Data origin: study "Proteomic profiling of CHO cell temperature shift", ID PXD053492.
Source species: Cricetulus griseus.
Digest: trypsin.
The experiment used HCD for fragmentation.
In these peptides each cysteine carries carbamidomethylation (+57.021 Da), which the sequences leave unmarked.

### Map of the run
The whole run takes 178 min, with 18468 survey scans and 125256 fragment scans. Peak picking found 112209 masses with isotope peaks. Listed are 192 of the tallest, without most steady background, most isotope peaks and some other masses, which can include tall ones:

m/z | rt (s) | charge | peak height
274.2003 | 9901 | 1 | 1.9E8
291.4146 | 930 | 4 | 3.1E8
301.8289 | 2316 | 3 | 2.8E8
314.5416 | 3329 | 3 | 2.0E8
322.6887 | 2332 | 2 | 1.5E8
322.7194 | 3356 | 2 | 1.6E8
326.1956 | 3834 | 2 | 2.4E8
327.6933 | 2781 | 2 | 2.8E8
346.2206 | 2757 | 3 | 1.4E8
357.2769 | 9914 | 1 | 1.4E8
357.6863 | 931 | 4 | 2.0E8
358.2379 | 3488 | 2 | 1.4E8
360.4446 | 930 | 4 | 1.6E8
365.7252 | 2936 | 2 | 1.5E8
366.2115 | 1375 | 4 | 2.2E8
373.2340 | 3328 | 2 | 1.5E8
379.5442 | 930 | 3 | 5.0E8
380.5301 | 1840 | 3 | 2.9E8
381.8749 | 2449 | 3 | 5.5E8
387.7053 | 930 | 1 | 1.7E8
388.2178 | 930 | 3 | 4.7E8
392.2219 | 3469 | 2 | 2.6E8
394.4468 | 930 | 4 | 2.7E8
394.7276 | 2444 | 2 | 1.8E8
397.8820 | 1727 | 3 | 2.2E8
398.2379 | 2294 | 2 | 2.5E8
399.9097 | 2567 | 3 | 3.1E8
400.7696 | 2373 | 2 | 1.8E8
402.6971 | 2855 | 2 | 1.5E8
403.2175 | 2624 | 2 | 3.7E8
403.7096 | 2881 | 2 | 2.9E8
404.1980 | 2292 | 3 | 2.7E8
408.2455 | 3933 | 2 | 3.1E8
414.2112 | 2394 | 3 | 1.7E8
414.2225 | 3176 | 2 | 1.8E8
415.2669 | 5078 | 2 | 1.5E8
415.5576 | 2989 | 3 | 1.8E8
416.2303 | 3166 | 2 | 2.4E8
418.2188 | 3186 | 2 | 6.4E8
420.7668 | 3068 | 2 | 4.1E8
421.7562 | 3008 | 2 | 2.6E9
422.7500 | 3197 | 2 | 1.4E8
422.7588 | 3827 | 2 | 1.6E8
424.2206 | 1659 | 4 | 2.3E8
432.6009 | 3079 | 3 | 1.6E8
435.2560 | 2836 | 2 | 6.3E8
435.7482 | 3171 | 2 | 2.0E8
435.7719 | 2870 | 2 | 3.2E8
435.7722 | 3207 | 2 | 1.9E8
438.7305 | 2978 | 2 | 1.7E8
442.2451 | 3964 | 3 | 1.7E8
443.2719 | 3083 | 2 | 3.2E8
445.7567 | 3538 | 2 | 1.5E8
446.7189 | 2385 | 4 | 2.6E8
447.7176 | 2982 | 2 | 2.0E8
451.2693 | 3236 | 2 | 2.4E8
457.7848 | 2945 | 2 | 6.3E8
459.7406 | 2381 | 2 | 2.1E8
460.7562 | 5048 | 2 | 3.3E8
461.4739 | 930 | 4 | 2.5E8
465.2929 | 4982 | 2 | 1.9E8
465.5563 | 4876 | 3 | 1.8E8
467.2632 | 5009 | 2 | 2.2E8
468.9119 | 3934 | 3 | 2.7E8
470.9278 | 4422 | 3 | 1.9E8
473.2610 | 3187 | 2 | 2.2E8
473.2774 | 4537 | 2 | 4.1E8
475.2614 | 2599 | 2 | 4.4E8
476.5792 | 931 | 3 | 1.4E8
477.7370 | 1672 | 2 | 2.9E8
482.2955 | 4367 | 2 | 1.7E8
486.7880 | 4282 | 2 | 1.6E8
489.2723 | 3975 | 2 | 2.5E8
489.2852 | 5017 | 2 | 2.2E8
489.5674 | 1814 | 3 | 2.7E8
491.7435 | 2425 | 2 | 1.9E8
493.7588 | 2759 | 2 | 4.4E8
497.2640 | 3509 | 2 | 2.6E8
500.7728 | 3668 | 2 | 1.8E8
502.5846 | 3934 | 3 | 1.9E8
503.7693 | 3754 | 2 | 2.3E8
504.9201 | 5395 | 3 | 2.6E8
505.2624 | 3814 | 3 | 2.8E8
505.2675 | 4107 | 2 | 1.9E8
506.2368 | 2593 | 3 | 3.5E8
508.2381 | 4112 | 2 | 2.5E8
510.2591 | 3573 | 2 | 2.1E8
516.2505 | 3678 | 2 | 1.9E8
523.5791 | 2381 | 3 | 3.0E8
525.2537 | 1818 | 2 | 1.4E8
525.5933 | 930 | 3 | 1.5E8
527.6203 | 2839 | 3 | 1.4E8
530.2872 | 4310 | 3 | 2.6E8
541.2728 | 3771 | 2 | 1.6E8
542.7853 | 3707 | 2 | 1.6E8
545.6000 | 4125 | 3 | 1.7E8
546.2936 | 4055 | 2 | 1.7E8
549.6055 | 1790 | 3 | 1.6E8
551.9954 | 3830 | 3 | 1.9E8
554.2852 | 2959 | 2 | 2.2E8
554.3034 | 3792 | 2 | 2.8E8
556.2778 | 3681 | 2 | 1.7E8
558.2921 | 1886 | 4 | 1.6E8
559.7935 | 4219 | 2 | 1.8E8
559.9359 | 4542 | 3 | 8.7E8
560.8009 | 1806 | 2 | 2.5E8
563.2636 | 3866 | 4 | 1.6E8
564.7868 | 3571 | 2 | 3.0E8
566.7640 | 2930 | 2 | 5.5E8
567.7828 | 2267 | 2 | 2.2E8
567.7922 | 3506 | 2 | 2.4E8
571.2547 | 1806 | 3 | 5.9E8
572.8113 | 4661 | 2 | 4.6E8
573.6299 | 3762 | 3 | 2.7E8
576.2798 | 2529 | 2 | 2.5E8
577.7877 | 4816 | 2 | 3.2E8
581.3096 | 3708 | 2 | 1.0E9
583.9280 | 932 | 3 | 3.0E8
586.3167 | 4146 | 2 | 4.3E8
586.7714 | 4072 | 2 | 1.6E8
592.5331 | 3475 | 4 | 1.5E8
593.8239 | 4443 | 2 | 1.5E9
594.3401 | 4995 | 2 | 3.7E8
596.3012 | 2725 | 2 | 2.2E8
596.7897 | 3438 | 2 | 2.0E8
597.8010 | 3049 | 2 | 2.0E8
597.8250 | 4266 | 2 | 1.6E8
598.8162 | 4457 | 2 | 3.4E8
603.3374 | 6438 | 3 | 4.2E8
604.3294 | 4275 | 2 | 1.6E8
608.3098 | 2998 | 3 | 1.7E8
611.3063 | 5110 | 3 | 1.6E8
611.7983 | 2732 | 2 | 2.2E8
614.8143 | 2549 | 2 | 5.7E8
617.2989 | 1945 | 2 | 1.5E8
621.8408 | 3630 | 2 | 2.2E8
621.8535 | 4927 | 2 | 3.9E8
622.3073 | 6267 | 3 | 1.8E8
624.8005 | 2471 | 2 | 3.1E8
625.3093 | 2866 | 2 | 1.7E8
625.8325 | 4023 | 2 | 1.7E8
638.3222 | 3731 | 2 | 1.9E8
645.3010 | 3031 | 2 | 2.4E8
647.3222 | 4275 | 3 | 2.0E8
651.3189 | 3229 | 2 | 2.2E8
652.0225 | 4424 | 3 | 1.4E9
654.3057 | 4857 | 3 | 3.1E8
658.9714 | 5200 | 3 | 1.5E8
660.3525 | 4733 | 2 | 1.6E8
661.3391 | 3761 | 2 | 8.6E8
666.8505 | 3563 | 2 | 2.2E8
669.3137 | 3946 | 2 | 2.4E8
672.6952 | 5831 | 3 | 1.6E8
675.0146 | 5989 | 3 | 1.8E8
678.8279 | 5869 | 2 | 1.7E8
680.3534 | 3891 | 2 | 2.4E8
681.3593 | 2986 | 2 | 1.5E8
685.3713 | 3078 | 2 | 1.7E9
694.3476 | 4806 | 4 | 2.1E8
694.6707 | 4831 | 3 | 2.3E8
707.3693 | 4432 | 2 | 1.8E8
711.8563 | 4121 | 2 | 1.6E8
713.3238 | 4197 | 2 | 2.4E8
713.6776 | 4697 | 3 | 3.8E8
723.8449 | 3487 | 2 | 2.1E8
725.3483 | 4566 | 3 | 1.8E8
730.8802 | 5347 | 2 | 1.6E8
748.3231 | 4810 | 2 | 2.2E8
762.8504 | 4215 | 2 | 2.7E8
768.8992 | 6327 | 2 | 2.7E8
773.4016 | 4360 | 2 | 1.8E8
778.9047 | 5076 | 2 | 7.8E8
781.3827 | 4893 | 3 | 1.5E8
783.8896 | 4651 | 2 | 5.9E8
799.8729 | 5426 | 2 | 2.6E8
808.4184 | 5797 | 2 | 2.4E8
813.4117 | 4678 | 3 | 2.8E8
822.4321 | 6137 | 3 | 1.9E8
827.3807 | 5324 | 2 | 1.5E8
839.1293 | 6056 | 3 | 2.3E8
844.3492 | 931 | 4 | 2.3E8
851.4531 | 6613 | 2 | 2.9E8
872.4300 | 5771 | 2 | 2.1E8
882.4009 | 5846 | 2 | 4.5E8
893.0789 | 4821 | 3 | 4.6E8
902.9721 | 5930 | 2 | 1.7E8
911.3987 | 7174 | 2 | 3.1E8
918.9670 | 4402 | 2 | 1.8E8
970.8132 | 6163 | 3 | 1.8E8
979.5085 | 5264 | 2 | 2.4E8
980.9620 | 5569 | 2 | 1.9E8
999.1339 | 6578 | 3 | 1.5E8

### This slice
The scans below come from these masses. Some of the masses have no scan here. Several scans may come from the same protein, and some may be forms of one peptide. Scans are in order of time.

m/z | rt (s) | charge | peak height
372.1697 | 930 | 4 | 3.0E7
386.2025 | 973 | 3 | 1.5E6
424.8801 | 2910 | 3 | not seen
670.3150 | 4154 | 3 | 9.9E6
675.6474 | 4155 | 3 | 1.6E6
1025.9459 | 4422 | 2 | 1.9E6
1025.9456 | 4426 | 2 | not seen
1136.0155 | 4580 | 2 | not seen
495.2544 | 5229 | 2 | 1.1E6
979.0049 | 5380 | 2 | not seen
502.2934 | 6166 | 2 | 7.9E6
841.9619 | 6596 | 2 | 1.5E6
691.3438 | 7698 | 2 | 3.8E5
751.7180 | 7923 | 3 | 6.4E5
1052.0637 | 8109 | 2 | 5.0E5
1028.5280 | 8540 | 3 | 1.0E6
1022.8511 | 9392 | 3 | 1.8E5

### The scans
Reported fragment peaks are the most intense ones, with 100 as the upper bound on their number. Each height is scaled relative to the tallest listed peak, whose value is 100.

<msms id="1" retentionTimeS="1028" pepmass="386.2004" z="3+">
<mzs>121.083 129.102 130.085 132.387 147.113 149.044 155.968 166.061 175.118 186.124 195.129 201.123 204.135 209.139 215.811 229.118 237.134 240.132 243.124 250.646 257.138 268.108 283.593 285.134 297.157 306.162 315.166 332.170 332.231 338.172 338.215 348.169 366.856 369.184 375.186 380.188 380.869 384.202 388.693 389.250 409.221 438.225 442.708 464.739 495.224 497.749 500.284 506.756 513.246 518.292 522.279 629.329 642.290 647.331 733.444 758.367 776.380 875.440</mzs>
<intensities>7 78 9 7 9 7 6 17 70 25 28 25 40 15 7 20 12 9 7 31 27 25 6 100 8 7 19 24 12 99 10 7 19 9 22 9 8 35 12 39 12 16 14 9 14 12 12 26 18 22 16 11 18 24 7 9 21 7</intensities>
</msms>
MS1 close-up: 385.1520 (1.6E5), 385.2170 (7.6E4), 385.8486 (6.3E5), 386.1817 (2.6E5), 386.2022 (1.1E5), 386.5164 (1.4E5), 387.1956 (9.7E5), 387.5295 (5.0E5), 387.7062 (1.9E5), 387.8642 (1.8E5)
Matches:
1. DLLGEEDIPR | 98%
Source protein: Disks large homolog 4 (Dlg4, A0A9J7H3A8)
Annotated peaks: 175.118 (y(1)+ +R), 500.284 (y(4)+ +DIP), 250.646 (y(4)++), 629.329 (y(5)+ +E), 315.166 (y(5)++), 758.367 (y(6)+ +E), 464.739 (y(8)++ +LG), 229.118 (b(2)+ +DL), 306.162 (y(5)-H2O++), 201.123 (a(2)+)
Another precursor seems to contribute: FHVEEEGKGK/3 at m/z 387.20, with 147.113 (y(1)+), 204.135 (y(2)+), 285.134 (b(2)+), 332.231 (y(3)+), 384.202 (b(3)+), 389.250 (y(4)+), 513.246 (b(4)+), 518.292 (y(5)+), 642.290 (b(5)+), 647.331 (y(6)+), 776.380 (y(7)+), 875.440 (y(8)+)

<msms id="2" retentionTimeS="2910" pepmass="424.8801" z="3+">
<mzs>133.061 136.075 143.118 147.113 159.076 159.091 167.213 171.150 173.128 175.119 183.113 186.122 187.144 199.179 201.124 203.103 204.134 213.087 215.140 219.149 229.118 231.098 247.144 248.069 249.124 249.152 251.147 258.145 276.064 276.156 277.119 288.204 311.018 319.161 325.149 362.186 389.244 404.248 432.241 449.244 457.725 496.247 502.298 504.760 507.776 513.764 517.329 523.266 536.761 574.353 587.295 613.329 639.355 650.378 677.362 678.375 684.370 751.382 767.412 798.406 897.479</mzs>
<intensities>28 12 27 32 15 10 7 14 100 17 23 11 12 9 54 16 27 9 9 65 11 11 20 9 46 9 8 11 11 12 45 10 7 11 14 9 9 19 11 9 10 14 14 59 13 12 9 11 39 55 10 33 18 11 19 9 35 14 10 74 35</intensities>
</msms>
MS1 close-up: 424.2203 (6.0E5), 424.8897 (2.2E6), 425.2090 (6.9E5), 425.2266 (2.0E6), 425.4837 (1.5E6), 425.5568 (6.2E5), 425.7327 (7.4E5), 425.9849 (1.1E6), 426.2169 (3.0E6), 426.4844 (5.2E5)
Matches:
1. TVSAM[Oxidation]QHVLDR | 98%
Source protein: Pyridoxal kinase (Pdxk, A0A3L7IG66)
Annotated peaks: 175.119 (y(1)+ +R), 502.298 (y(4)+ +VLD), 639.355 (y(5)+ +H), 767.412 (y(6)+ +Q), 457.725 (y(7)++ +M[Oxidation]), 536.761 (y(9)++ +SA), 201.124 (b(2)+ +TV), 504.760 (y(9)-CH4SO++), 183.113 (b(2)-H2O+), 173.128 (a(2)+), 258.145 (internal-VSA)
Another precursor seems to contribute: VFEVNASHLEK/3 at m/z 424.89, with 147.113 (y(1)+), 247.144 (b(2)+), 276.156 (y(2)+), 613.329 (y(5)+), 684.370 (y(6)+), 798.406 (y(7)+), 897.479 (y(8)+)

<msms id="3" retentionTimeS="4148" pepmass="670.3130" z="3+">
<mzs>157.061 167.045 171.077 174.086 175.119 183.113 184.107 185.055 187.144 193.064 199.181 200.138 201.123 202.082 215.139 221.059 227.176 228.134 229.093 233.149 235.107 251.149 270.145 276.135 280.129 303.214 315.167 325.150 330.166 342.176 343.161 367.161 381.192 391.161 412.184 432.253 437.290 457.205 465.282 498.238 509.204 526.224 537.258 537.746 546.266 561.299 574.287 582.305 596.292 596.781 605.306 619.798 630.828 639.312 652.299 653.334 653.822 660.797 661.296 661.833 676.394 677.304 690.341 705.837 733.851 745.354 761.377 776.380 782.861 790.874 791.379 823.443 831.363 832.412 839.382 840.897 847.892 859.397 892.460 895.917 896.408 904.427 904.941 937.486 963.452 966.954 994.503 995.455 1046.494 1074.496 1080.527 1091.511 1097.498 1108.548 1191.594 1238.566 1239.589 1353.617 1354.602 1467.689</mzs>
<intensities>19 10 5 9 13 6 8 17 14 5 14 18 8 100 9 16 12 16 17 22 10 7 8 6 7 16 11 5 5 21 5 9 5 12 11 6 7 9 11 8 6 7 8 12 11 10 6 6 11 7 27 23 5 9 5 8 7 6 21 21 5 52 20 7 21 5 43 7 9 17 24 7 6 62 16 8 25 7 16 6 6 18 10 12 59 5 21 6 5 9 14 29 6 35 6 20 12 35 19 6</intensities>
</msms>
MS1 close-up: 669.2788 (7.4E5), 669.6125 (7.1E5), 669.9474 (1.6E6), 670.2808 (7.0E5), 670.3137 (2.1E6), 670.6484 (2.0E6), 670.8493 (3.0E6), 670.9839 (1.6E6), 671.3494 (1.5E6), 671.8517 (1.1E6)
Matches:
1. SNLNNIDFQMAAEEEKR | 99%
Source protein: Adenylosuccinate lyase (ADSL, D0UZH8)
Annotated peaks: 175.119 (y(1)+ +R), 303.214 (y(2)+ +K), 432.253 (y(3)+ +E), 561.299 (y(4)+ +E), 690.341 (y(5)+ +E), 761.377 (y(6)+ +A), 381.192 (y(6)++), 832.412 (y(7)+ +A), 963.452 (y(8)+ +M), 1091.511 (y(9)+ +Q), 546.266 (y(9)++), 1238.566 (y(10)+ +F), 619.798 (y(10)++), 1353.617 (y(11)+ +D), 677.304 (y(11)++), 733.851 (y(12)++ +I), 790.874 (y(13)++ +N), 847.892 (y(14)++ +N), 904.427 (y(15)++ +L), 202.082 (b(2)+ +SN), 315.167 (b(3)+ +L), 1046.494 (b(9)+), 1074.496 (y(9)-NH3+), 537.258 (y(9)-H2O++), 537.746 (y(9)-NH3++), 839.382 (y(14)-NH3++), 895.917 (y(15)-NH3++), 185.055 (b(2)-NH3+), 412.184 (b(4)-NH3+), 526.224 (b(5)-NH3+), 639.312 (b(6)-NH3+), 174.086 (a(2)+), 200.138 (internal-NL-CO), 228.134 (internal-NL), 229.093 (internal-NN), 276.135 (internal-FQ), 342.176 (internal-NLN), 343.161 (internal-NID), 391.161 (internal-DFQ), 457.205 (internal-NNID), 791.379 (y(13)++ isotope)

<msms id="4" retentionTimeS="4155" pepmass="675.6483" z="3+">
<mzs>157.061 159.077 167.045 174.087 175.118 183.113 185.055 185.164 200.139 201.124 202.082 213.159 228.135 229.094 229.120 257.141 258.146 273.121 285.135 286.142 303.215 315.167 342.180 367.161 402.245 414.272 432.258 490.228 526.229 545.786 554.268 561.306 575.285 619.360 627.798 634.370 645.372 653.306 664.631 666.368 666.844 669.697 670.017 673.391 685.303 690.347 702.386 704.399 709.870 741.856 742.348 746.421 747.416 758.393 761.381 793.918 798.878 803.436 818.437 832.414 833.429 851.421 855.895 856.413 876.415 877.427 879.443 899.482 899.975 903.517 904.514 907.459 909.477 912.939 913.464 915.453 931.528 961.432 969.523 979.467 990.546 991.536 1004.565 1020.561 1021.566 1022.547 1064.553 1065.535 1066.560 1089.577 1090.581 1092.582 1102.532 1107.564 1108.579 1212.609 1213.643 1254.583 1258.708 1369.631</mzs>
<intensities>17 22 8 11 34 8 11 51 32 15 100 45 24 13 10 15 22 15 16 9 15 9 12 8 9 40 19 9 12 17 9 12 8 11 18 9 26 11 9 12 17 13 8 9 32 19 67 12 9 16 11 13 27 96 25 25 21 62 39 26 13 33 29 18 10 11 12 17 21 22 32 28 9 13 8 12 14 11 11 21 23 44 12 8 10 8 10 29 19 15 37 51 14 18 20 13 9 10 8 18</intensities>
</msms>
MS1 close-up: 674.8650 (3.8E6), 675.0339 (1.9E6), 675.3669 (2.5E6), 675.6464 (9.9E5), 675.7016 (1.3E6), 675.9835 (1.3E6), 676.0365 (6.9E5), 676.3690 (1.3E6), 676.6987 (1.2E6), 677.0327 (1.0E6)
Relative to scan 3, this peptide measures about 16.01 Da heavier. Recurring here: that scan's b(3)+, y(1)+, y(2)+, y(3)+, y(4)+, y(5)+, y(6)+ and y(7)+. Moved by the same mass, divided by the ion's charge: that scan's y(8)+ to 979.467, y(9)++ to 554.268, y(10)+ to 1254.583, y(10)++ to 627.798, y(11)+ to 1369.631.
Matches:
1. SNLNNIDFQM[Oxidation]AAEEEKR | 99%
Source protein: Adenylosuccinate lyase (ADSL, D0UZH8)
Annotated peaks: 175.118 (y(1)+ +R), 303.215 (y(2)+ +K), 432.258 (y(3)+ +E), 561.306 (y(4)+ +E), 690.347 (y(5)+ +E), 761.381 (y(6)+ +A), 832.414 (y(7)+ +A), 979.467 (y(8)+ +M[Oxidation]), 490.228 (y(8)++), 554.268 (y(9)++ +Q), 1254.583 (y(10)+ +F), 627.798 (y(10)++), 1369.631 (y(11)+ +D), 685.303 (y(11)++), 741.856 (y(12)++ +I), 798.878 (y(13)++ +N), 855.895 (y(14)++ +N), 202.082 (b(2)+ +SN), 315.167 (b(3)+ +L), 915.453 (y(8)-CH4SO+), 961.432 (y(8)-H2O+), 653.306 (y(11)-CH4SO++), 185.055 (b(2)-NH3+), 526.229 (b(5)-NH3+), 174.087 (a(2)+), 342.180 (internal-NLN)
Another precursor seems to contribute: LVANHVASDISLTGGSVVQR/3 at m/z 675.03, with 213.159 (b(2)+), 402.245 (y(3)+), 634.370 (b(6)+), 645.372 (y(6)+), 803.436 (y(8)+)

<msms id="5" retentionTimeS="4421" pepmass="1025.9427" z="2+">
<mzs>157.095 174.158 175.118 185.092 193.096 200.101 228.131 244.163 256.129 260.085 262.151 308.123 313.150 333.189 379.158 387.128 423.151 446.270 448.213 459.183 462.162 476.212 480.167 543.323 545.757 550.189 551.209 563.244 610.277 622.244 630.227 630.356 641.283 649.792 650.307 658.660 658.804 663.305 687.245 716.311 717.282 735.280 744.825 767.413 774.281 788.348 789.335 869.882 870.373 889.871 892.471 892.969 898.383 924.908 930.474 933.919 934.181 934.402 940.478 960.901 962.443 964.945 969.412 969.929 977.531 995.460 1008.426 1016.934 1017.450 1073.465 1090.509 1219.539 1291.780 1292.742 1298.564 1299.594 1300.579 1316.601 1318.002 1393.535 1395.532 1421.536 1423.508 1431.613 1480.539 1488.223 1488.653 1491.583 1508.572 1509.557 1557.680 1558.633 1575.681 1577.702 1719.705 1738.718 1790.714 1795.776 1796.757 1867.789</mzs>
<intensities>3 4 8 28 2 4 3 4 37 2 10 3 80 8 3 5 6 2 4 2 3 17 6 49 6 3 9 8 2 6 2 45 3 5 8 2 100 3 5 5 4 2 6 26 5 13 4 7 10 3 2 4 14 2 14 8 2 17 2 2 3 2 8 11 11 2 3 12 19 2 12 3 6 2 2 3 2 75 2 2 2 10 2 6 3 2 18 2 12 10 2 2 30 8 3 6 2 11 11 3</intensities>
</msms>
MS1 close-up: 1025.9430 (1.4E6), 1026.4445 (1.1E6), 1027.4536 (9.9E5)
Matches:
1. [Acetyl]-AAAGYSGDPECYHSPLASR | 99%
Source protein: Adenylosuccinate lyase (ADSL, D0UZH8)
Annotated peaks: 175.118 (y(1)+ +R), 262.151 (y(2)+ +S), 333.189 (y(3)+ +A), 446.270 (y(4)+ +L), 543.323 (y(5)+ +P), 630.356 (y(6)+ +S), 767.413 (y(7)+ +H), 930.474 (y(8)+ +Y), 1090.509 (y(9)+ +C), 545.757 (y(9)++), 1219.539 (y(10)+ +E), 610.277 (y(10)++), 1316.601 (y(11)+ +P), 658.804 (y(11)++), 1431.613 (y(12)+ +D), 716.311 (y(12)++), 1488.653 (y(13)+ +G), 744.825 (y(13)++), 1575.681 (y(14)+ +S), 788.348 (y(14)++), 869.882 (y(15)++ +Y), 1795.776 (y(16)+ +G), 898.383 (y(16)++), 969.412 (y(18)++ +AA), 185.092 (b(2)+ +[Acetyl]-AA), 256.129 (b(3)+ +A), 313.150 (b(4)+ +G), 476.212 (b(5)+ +Y), 563.244 (b(6)+ +S), 1421.536 (b(13)+), 1508.572 (b(14)+ +S), 1073.465 (y(9)-NH3+), 649.792 (y(11)-H2O++), 1557.680 (y(14)-H2O+), 1558.633 (y(14)-NH3+), 889.871 (y(16)-NH3++), 924.908 (y(17)-H2O++), 960.901 (y(18)-NH3++), 717.282 (b(8)-H2O+), 157.095 (a(2)+), 228.131 (a(3)+), 1393.535 (a(13)+), 1016.934 (precursor-H2O++), 200.101 (internal-AAG), 260.085 (internal-SGD), 308.123 (internal-GYS), 379.158 (internal-AGYS), 423.151 (internal-YSGD), 774.281 (internal-PECYHS)

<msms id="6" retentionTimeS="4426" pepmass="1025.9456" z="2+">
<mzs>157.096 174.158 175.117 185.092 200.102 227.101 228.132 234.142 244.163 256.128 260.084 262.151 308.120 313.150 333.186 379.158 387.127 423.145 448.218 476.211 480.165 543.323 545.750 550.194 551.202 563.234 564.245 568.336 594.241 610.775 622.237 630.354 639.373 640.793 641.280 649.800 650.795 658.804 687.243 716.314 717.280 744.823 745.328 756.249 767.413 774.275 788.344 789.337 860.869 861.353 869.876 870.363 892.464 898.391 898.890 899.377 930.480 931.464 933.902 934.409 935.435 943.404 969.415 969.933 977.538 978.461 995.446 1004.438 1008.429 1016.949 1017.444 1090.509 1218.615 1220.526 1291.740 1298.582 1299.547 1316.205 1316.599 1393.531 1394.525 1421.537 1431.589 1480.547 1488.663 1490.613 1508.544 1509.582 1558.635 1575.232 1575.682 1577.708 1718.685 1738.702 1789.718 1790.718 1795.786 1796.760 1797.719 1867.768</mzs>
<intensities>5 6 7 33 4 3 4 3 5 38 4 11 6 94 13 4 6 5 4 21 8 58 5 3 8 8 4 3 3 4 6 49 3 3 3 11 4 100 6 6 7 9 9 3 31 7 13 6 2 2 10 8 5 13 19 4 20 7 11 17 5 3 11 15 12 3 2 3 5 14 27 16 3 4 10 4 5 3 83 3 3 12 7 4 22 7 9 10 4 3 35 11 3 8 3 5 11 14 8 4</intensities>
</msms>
Same precursor as scan 5 and at about the same time. The peaks in common include scan 5's y(13)+, y(13)++, y(14)+, y(14)++, y(15)++, y(16)+, y(16)++ and y(18)++.
Matches:
1. [Acetyl]-AAAGYSGDPECYHSPLASR | 99%
Source protein: Adenylosuccinate lyase (ADSL, D0UZH8)
Annotated peaks: 175.117 (y(1)+ +R), 262.151 (y(2)+ +S), 333.186 (y(3)+ +A), 543.323 (y(5)+ +PL), 630.354 (y(6)+ +S), 767.413 (y(7)+ +H), 930.480 (y(8)+ +Y), 1090.509 (y(9)+ +C), 545.750 (y(9)++), 1316.599 (y(11)+ +PE), 658.804 (y(11)++), 716.314 (y(12)++ +D), 1488.663 (y(13)+ +G), 744.823 (y(13)++), 1575.682 (y(14)+ +S), 788.344 (y(14)++), 869.876 (y(15)++ +Y), 1795.786 (y(16)+ +G), 898.391 (y(16)++), 933.902 (y(17)++ +A), 969.415 (y(18)++ +A), 185.092 (b(2)+ +[Acetyl]-AA), 256.128 (b(3)+ +A), 313.150 (b(4)+ +G), 476.211 (b(5)+ +Y), 1421.537 (b(13)+), 1718.685 (b(16)+ +SPL), 1298.582 (y(11)-H2O+), 649.800 (y(11)-H2O++), 1558.635 (y(14)-NH3+), 860.869 (y(15)-H2O++), 861.353 (y(15)-NH3++), 717.280 (b(8)-H2O+), 157.096 (a(2)+), 228.132 (a(3)+), 448.218 (a(5)+), 1016.949 (precursor-H2O++), 1017.444 (precursor-NH3++), 200.102 (internal-AAG), 227.101 (internal-PE), 260.084 (internal-SGD), 379.158 (internal-AGYS), 550.194 (internal-PECY), 745.328 (y(13)++ isotope), 898.890 (y(16)++ isotope), 934.409 (y(17)++ isotope)

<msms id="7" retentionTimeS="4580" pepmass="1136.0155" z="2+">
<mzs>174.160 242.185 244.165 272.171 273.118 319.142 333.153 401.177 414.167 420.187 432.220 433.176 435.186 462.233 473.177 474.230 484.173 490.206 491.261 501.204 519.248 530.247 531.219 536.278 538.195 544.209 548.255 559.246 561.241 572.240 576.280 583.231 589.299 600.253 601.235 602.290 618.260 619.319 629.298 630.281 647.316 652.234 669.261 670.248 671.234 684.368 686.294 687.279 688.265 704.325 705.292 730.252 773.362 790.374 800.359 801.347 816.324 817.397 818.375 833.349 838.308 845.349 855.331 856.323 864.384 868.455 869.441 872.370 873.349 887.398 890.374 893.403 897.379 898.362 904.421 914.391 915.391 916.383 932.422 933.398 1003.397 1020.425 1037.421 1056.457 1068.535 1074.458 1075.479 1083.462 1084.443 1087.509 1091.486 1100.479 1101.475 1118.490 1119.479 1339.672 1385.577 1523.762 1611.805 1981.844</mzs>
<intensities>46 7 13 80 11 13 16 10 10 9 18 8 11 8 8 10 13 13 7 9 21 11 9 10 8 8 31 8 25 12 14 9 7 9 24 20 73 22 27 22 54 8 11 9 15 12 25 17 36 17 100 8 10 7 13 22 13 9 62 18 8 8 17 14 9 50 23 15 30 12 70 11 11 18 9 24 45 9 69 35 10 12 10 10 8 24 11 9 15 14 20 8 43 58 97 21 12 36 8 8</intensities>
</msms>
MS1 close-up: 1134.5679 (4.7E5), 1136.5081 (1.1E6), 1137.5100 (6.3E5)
Matches:
1. AHNLQDGQISDTGDLGEDIASN at M+1 | 80%
Source protein: Kinesin-like protein KIF21A (H671_2g5680, A0A061IJS3), if the peptide is right
Annotated peaks: 705.292 (y(7)+), 818.375 (y(8)+ +L), 933.398 (y(9)+ +D), 1091.486 (y(11)+ +TG), 864.384 (b(8)+), 273.118 (y(3)-H2O+), 687.279 (y(7)-H2O+), 688.265 (y(7)-NH3+), 800.359 (y(8)-H2O+), 801.347 (y(8)-NH3+), 915.391 (y(9)-H2O+), 916.383 (y(9)-NH3+), 1074.458 (y(11)-NH3+)

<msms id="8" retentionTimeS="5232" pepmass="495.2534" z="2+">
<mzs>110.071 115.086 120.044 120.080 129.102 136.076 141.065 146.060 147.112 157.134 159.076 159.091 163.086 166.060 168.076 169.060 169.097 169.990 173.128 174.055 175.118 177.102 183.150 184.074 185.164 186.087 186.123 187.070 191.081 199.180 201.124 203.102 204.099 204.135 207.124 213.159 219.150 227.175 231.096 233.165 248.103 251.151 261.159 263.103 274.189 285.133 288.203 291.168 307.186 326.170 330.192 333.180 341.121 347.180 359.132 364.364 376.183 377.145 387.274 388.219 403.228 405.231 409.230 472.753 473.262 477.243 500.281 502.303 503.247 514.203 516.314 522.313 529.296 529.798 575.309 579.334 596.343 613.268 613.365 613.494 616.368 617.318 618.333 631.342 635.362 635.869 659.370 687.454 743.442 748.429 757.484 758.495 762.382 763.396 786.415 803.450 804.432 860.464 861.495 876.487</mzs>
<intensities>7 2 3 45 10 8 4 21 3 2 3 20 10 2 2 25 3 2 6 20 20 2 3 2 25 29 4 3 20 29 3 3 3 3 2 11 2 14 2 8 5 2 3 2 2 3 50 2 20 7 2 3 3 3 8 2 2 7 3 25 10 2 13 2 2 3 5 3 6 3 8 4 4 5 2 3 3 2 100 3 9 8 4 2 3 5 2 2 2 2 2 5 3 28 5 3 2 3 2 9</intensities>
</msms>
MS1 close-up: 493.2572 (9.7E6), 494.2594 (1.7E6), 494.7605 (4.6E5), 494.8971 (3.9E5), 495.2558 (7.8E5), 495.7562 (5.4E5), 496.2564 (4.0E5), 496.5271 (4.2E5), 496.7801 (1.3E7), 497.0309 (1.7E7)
Matches:
1. ETGWKPSGK | 90%
Source protein: Histone acetyltransferase (Kat2b, A0A8C2LLQ4)
Annotated peaks: 147.112 (y(1)+ +K), 204.135 (y(2)+ +G), 291.168 (y(3)+ +S), 388.219 (y(4)+ +P), 516.314 (y(5)+ +K), 860.464 (y(8)+ +TGW), 231.096 (b(2)+ +ET), 129.102 (y(1)-H2O+), 186.123 (y(2)-H2O+), 203.102 (a(2)+), 159.091 (imm. W)

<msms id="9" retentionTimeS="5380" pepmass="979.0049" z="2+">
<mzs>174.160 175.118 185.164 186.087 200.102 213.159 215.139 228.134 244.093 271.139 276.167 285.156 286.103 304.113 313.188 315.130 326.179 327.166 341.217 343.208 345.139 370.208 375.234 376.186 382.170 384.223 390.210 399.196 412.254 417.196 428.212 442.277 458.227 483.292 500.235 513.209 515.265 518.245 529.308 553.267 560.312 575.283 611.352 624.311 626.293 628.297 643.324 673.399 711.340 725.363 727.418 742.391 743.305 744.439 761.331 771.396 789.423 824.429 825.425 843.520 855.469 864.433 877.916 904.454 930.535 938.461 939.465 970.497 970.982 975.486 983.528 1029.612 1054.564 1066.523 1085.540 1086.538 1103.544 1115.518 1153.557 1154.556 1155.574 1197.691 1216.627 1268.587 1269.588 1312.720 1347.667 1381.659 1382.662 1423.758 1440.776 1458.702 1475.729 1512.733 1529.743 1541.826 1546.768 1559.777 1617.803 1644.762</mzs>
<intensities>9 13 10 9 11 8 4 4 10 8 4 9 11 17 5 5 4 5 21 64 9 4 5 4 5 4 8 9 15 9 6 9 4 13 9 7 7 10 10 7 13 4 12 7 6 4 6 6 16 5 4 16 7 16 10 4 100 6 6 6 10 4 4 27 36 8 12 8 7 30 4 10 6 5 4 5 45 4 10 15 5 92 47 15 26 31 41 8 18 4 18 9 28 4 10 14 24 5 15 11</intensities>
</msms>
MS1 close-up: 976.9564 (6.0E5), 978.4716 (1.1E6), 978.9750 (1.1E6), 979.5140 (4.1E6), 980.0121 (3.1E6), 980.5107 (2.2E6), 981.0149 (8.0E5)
Matches:
1. GQVLNSQELHELYEGLK | 60%
Source protein: Pyridoxal kinase (Pdxk, A0A3L7IG66), if the peptide is right
Annotated peaks: 1559.777 (y(13)+), 186.087 (b(2)+ +GQ), 285.156 (b(3)+ +V), 771.396 (y(13)-H2O++), 970.497 (precursor-NH3++)
Another precursor seems to contribute: LAQDFLDSQNLSAYNTR/2 at m/z 978.47, with 175.118 (y(1)+), 276.167 (y(2)+), 313.188 (b(3)+), 390.210 (y(3)+), 428.212 (b(4)+), 575.283 (b(5)+), 624.311 (y(5)+), 711.340 (y(6)+), 824.429 (y(7)+), 1066.523 (y(9)+), 1153.557 (y(10)+), 1268.587 (y(11)+)

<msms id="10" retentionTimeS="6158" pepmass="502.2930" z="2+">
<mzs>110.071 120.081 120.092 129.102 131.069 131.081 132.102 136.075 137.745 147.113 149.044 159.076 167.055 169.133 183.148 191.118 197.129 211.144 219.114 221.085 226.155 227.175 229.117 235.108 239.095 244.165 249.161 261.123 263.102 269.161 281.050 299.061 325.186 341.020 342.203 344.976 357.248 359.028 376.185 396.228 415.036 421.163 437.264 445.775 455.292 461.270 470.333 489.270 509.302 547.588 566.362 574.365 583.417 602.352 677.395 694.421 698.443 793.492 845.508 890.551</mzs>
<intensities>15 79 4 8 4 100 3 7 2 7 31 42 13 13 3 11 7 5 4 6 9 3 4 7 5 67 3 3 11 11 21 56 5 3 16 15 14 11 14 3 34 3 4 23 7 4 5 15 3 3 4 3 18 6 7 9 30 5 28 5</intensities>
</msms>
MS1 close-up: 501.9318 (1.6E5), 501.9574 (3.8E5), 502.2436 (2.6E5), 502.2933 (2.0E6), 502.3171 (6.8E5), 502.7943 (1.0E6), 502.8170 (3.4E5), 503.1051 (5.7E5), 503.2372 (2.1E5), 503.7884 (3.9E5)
Matches:
1. SAFDLLLPK | 99%
Source protein: Adenylosuccinate lyase (ADSL, D0UZH8)
Annotated peaks: 147.113 (y(1)+ +K), 244.165 (y(2)+ +P), 357.248 (y(3)+ +L), 470.333 (y(4)+ +L), 583.417 (y(5)+ +L), 698.443 (y(6)+ +D), 845.508 (y(7)+ +F), 159.076 (b(2)+ +SA), 129.102 (y(1)-H2O+), 226.155 (y(2)-H2O+), 131.081 (a(2)+), 183.148 (internal-LP-CO), 191.118 (internal-AF-CO), 211.144 (internal-LP), 219.114 (internal-AF), 227.175 (internal-LL), 229.117 (internal-DL), 235.108 (internal-FD-CO), 263.102 (internal-FD), 342.203 (internal-DLL), 376.185 (internal-FDL), 489.270 (internal-FDLL), 120.081 (imm. F)

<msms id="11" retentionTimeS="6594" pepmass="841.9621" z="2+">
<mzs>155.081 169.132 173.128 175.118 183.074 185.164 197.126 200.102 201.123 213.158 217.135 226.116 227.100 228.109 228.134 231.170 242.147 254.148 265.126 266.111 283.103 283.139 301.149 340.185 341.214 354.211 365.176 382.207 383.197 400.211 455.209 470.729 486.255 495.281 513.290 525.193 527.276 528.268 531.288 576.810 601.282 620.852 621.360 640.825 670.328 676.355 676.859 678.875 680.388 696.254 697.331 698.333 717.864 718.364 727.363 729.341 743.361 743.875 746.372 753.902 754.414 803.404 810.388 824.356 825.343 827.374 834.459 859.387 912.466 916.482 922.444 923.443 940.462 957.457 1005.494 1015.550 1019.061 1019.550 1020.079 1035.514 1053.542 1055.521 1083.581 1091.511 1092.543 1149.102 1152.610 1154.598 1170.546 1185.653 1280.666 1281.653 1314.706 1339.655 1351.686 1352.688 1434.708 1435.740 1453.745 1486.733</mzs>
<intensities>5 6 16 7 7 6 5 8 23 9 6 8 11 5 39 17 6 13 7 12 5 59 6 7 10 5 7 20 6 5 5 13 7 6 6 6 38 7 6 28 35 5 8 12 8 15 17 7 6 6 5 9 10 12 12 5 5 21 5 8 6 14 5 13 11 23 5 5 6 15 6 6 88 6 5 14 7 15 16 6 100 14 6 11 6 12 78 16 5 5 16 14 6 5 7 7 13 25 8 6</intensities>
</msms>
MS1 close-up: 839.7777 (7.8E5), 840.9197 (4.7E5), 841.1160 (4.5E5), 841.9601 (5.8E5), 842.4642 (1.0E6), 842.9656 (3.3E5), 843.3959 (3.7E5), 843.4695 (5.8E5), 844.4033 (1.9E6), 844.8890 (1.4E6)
Matches:
1. KDIEDPEIIVQATVL | 99%
Source protein: Pyridoxal kinase (Pdxk, A0A3L7IG66)
Annotated peaks: 231.170 (y(2)+ +VL), 486.255 (b(4)+), 601.282 (b(5)+ +D), 698.333 (b(6)+ +P), 827.374 (b(7)+ +E), 940.462 (b(8)+ +I), 470.729 (b(8)++), 1053.542 (b(9)+ +I), 527.276 (b(9)++), 1152.610 (b(10)+ +V), 576.810 (b(10)++), 1280.666 (b(11)+ +Q), 676.355 (b(12)++ +A), 213.158 (y(2)-H2O+), 226.116 (b(2)-H2O+), 227.100 (b(2)-NH3+), 340.185 (b(3)-NH3+), 922.444 (b(8)-H2O+), 923.443 (b(8)-NH3+), 1435.740 (b(13)-NH3+), 718.364 (b(13)-NH3++), 912.466 (a(8)+), 173.128 (internal-TV-CO), 200.102 (internal-QA), 201.123 (internal-TV), 228.134 (internal-VQ), 283.139 (internal-QAT-H2O), 301.149 (internal-QAT), 341.214 (internal-IVQ), 455.209 (internal-IEDP), 676.859 (b(12)++ isotope)

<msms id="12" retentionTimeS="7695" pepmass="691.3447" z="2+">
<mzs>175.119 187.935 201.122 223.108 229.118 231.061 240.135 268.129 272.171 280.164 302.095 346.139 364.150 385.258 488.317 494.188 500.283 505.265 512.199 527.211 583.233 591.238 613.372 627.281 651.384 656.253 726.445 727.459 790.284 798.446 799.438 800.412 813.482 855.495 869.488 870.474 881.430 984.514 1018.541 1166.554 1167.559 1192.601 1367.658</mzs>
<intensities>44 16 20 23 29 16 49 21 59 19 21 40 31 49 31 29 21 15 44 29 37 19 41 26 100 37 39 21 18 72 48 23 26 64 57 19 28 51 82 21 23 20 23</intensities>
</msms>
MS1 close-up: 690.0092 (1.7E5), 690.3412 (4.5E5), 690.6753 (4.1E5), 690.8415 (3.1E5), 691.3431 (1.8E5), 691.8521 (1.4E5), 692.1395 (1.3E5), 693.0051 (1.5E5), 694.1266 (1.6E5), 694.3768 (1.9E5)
Matches:
1. [Acetyl]-ASYYEILDIPR | 90%
Source protein: DnaJ homolog subfamily B member 2 isoform X3 (Dnajb2, A0A9J7FAE4)
Annotated peaks: 175.119 (y(1)+ +R), 272.171 (y(2)+ +P), 385.258 (y(3)+ +I), 500.283 (y(4)+ +D), 613.372 (y(5)+ +L), 726.445 (y(6)+ +I), 855.495 (y(7)+ +E), 1018.541 (y(8)+ +Y), 364.150 (b(3)+ +[Acetyl]-ASY), 527.211 (b(4)+ +Y), 656.253 (b(5)+ +E), 346.139 (b(3)-H2O+)

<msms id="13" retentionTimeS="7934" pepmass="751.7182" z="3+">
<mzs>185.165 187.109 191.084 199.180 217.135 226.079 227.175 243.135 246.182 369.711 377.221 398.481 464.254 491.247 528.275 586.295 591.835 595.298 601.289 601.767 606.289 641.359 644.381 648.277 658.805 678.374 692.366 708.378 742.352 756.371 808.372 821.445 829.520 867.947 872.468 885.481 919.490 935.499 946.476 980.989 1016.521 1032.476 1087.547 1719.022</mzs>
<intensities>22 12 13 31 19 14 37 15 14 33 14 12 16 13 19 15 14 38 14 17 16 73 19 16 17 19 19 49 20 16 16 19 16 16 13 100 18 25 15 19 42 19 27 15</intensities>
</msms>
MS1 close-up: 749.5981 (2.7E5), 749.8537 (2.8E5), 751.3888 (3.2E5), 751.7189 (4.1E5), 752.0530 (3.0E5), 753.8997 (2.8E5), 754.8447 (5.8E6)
Matches:
1. IREELPFMATENIIMAM[Oxidation]VK at M+1 | 85%
2. IREELPFMATENIIM[Oxidation]AMVK at M+1 | 10%
Source protein: Adenylosuccinate lyase (ADSL, D0UZH8)
Annotated peaks, assuming the first: 246.182 (y(2)+ +VK), 464.254 (y(4)+ +AM[Oxidation]), 595.298 (y(5)+ +M), 708.378 (y(6)+ +I), 935.499 (y(8)+ +NI), 528.275 (b(4)+), 641.359 (b(5)+ +L), 369.711 (b(6)++ +P), 885.481 (b(7)+ +F), 1016.521 (b(8)+ +M), 1087.547 (b(9)+ +A), 644.381 (y(6)-CH4SO+), 586.295 (b(10)-NH3++), 199.180 (internal-II-CO), 227.175 (internal-II), 243.135 (internal-EL)

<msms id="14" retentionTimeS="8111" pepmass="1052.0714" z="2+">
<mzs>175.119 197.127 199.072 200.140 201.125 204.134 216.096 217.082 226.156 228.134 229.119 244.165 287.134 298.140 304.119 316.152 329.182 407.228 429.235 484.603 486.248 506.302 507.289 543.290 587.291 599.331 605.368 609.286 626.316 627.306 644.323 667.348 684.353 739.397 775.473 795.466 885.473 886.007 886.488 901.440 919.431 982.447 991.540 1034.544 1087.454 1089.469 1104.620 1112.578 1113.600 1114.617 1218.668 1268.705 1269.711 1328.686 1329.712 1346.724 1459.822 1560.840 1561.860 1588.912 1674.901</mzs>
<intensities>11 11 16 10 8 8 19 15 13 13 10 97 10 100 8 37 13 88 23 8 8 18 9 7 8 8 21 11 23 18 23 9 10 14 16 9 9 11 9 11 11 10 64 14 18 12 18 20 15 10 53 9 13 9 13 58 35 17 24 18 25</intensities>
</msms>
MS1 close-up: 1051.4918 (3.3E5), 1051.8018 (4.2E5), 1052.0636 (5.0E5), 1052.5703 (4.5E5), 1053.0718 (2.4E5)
Matches:
1. DTVLNTLQNISEGLVVYPK | 99%
Source protein: Adenylosuccinate lyase (ADSL, D0UZH8)
Annotated peaks: 244.165 (y(2)+ +PK), 407.228 (y(3)+ +Y), 506.302 (y(4)+ +V), 605.368 (y(5)+ +V), 775.473 (y(7)+ +GL), 991.540 (y(9)+ +SE), 1104.620 (y(10)+ +I), 1218.668 (y(11)+ +N), 1346.724 (y(12)+ +Q), 1459.822 (y(13)+ +L), 1560.840 (y(14)+ +T), 1674.901 (y(15)+ +N), 217.082 (b(2)+ +DT), 316.152 (b(3)+ +V), 429.235 (b(4)+ +L), 644.323 (b(6)+ +NT), 885.473 (b(8)+ +LQ), 1112.578 (b(10)+ +NI), 1328.686 (b(12)+ +SE), 226.156 (y(2)-H2O+), 886.488 (y(8)-H2O+), 1329.712 (y(12)-NH3+), 199.072 (b(2)-H2O+), 298.140 (b(3)-H2O+), 626.316 (b(6)-H2O+), 627.306 (b(6)-NH3+), 739.397 (b(7)-H2O+), 200.140 (internal-LN-CO), 201.125 (internal-TV), 216.096 (internal-NT), 228.134 (internal-LN), 329.182 (internal-LNT)

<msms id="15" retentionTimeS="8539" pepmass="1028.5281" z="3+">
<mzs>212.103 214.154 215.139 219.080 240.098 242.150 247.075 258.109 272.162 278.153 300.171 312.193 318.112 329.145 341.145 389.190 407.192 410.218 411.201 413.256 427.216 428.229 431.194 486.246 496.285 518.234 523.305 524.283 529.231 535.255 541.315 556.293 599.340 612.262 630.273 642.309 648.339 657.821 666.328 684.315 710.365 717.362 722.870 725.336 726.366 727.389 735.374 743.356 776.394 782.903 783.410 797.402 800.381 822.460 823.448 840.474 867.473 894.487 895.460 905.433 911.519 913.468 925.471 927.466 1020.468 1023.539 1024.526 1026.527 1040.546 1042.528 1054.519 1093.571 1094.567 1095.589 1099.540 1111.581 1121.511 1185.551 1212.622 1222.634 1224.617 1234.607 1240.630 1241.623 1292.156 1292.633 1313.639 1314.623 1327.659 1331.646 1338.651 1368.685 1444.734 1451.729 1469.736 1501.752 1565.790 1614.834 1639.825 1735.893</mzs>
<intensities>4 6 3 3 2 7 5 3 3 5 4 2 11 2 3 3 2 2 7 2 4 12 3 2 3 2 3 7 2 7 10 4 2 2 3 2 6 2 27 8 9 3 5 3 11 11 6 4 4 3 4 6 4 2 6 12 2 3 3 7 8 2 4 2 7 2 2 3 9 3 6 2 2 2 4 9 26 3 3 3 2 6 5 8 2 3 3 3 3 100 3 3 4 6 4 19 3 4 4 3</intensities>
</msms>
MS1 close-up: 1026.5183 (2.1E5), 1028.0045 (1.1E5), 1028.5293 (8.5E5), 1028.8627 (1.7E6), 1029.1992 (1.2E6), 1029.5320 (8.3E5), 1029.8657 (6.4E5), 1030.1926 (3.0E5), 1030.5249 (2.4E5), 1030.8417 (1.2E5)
Matches:
1. QLWLWLAEAEQTLGLPITDEQIQEMK | 99%
Source protein: Adenylosuccinate lyase (ADSL, D0UZH8)
Annotated peaks: 278.153 (y(2)+ +MK), 407.192 (y(3)+ +E), 535.255 (y(4)+ +Q), 648.339 (y(5)+ +I), 776.394 (y(6)+ +Q), 905.433 (y(7)+ +E), 1020.468 (y(8)+ +D), 1121.511 (y(9)+ +T), 1234.607 (y(10)+ +I), 1331.646 (y(11)+ +P), 666.328 (y(11)++), 1444.734 (y(12)+ +L), 722.870 (y(12)++), 1501.752 (y(13)+ +G), 1614.834 (y(14)+ +L), 242.150 (b(2)+ +QL), 428.229 (b(3)+ +W), 541.315 (b(4)+ +L), 727.389 (b(5)+ +W), 840.474 (b(6)+ +L), 911.519 (b(7)+ +A), 1040.546 (b(8)+ +E), 1111.581 (b(9)+ +A), 1240.630 (b(10)+ +E), 1368.685 (b(11)+ +Q), 1469.736 (b(12)+ +T), 1639.825 (b(14)+ +LG), 389.190 (y(3)-H2O+), 518.234 (y(4)-NH3+), 1313.639 (y(11)-H2O+), 1314.623 (y(11)-NH3+), 657.821 (y(11)-NH3++), 913.468 (y(16)-H2O++), 410.218 (b(3)-H2O+), 411.201 (b(3)-NH3+), 523.305 (b(4)-H2O+), 524.283 (b(4)-NH3+), 710.365 (b(5)-NH3+), 822.460 (b(6)-H2O+), 823.448 (b(6)-NH3+), 894.487 (b(7)-NH3+), 1023.539 (b(8)-NH3+), 1093.571 (b(9)-H2O+), 1094.567 (b(9)-NH3+), 1222.634 (b(10)-H2O+), 1451.729 (b(12)-H2O+), 1565.790 (b(13)-NH3+), 1735.893 (b(15)-NH3+), 214.154 (a(2)+), 215.139 (internal-TL), 240.098 (internal-EQ-H2O), 258.109 (internal-EQ), 300.171 (internal-LW), 312.193 (internal-PIT), 329.145 (internal-AEQ), 413.256 (internal-LWL), 427.216 (internal-PITD), 486.246 (internal-WLW), 684.315 (internal-PITDEQ)

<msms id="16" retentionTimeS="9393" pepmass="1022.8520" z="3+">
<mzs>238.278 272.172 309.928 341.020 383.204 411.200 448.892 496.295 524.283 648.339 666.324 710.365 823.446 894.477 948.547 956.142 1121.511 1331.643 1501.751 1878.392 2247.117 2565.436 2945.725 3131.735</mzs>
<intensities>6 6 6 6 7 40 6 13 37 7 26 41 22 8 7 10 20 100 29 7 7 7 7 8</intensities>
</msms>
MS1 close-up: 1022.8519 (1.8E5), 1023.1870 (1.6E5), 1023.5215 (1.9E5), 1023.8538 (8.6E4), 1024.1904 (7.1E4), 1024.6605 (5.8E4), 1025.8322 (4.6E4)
Relative to scan 15, the neutral mass is about 17.03 Da lighter. Shared peaks include scan 15's y(5)+, y(9)+, y(11)+, y(11)++ and y(13)+. Moved by the same mass: that scan's b(3)+ to 411.200, b(4)+ to 524.283, b(5)+ to 710.365, b(6)+ to 823.446, b(7)+ to 894.477.
Matches:
1. [Gln->pyro-Glu]-QLWLWLAEAEQTLGLPITDEQIQEMK | 90%
Source protein: Adenylosuccinate lyase (ADSL, D0UZH8)
Annotated peaks: 648.339 (y(5)+), 1121.511 (y(9)+), 1331.643 (y(11)+ +PI), 666.324 (y(11)++), 1501.751 (y(13)+ +GL), 411.200 (b(3)+ +[Gln->pyro-Glu]-QLW), 524.283 (b(4)+ +L), 710.365 (b(5)+ +W), 823.446 (b(6)+ +L), 894.477 (b(7)+ +A), 383.204 (a(3)+)

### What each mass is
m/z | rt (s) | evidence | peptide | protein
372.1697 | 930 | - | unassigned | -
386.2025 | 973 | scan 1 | DLLGEEDIPR | Dlg4
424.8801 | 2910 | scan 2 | TVSAM[Oxidation]QHVLDR | Pdxk
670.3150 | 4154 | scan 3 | SNLNNIDFQMAAEEEKR | ADSL
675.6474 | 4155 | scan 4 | SNLNNIDFQM[Oxidation]AAEEEKR | ADSL
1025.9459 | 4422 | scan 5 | [Acetyl]-AAAGYSGDPECYHSPLASR | ADSL
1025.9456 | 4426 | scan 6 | [Acetyl]-AAAGYSGDPECYHSPLASR | ADSL
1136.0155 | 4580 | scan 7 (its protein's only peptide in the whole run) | AHNLQDGQISDTGDLGEDIASN at M+1 (uncertain) | Kinesin-like protein KIF21A (A0A061IJS3), if the peptide is right (rests on one peptide)
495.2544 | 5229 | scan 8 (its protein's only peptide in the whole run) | ETGWKPSGK | Kat2b (rests on one peptide)
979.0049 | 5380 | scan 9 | GQVLNSQELHELYEGLK (uncertain) | Pdxk, if the peptide is right
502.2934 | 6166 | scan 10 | SAFDLLLPK | ADSL
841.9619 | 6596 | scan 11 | KDIEDPEIIVQATVL | Pdxk
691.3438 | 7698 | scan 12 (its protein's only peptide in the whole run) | [Acetyl]-ASYYEILDIPR | Dnajb2 (rests on one peptide)
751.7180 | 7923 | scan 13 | IREELPFMATENIIMAM[Oxidation]VK at M+1 (site uncertain) | ADSL
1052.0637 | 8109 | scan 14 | DTVLNTLQNISEGLVVYPK | ADSL
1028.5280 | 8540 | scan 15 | QLWLWLAEAEQTLGLPITDEQIQEMK | ADSL
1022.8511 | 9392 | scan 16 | [Gln->pyro-Glu]-QLWLWLAEAEQTLGLPITDEQIQEMK | ADSL

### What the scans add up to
- Scans 2 and 11: 2 peptides of Pyridoxal kinase (Pdxk, A0A3L7IG66). These scans cover residues 259-269 and 298-312 of its 312 residues. Scan 9 may belong here too.
- Scans 3, 4, 5, 6, 10, 13, 14, 15 and 16: 6 peptides of Adenylosuccinate lyase (ADSL, D0UZH8). These scans cover residues 2-20, 41-83, 126-134, 349-367 and 373-391 of its 484 residues.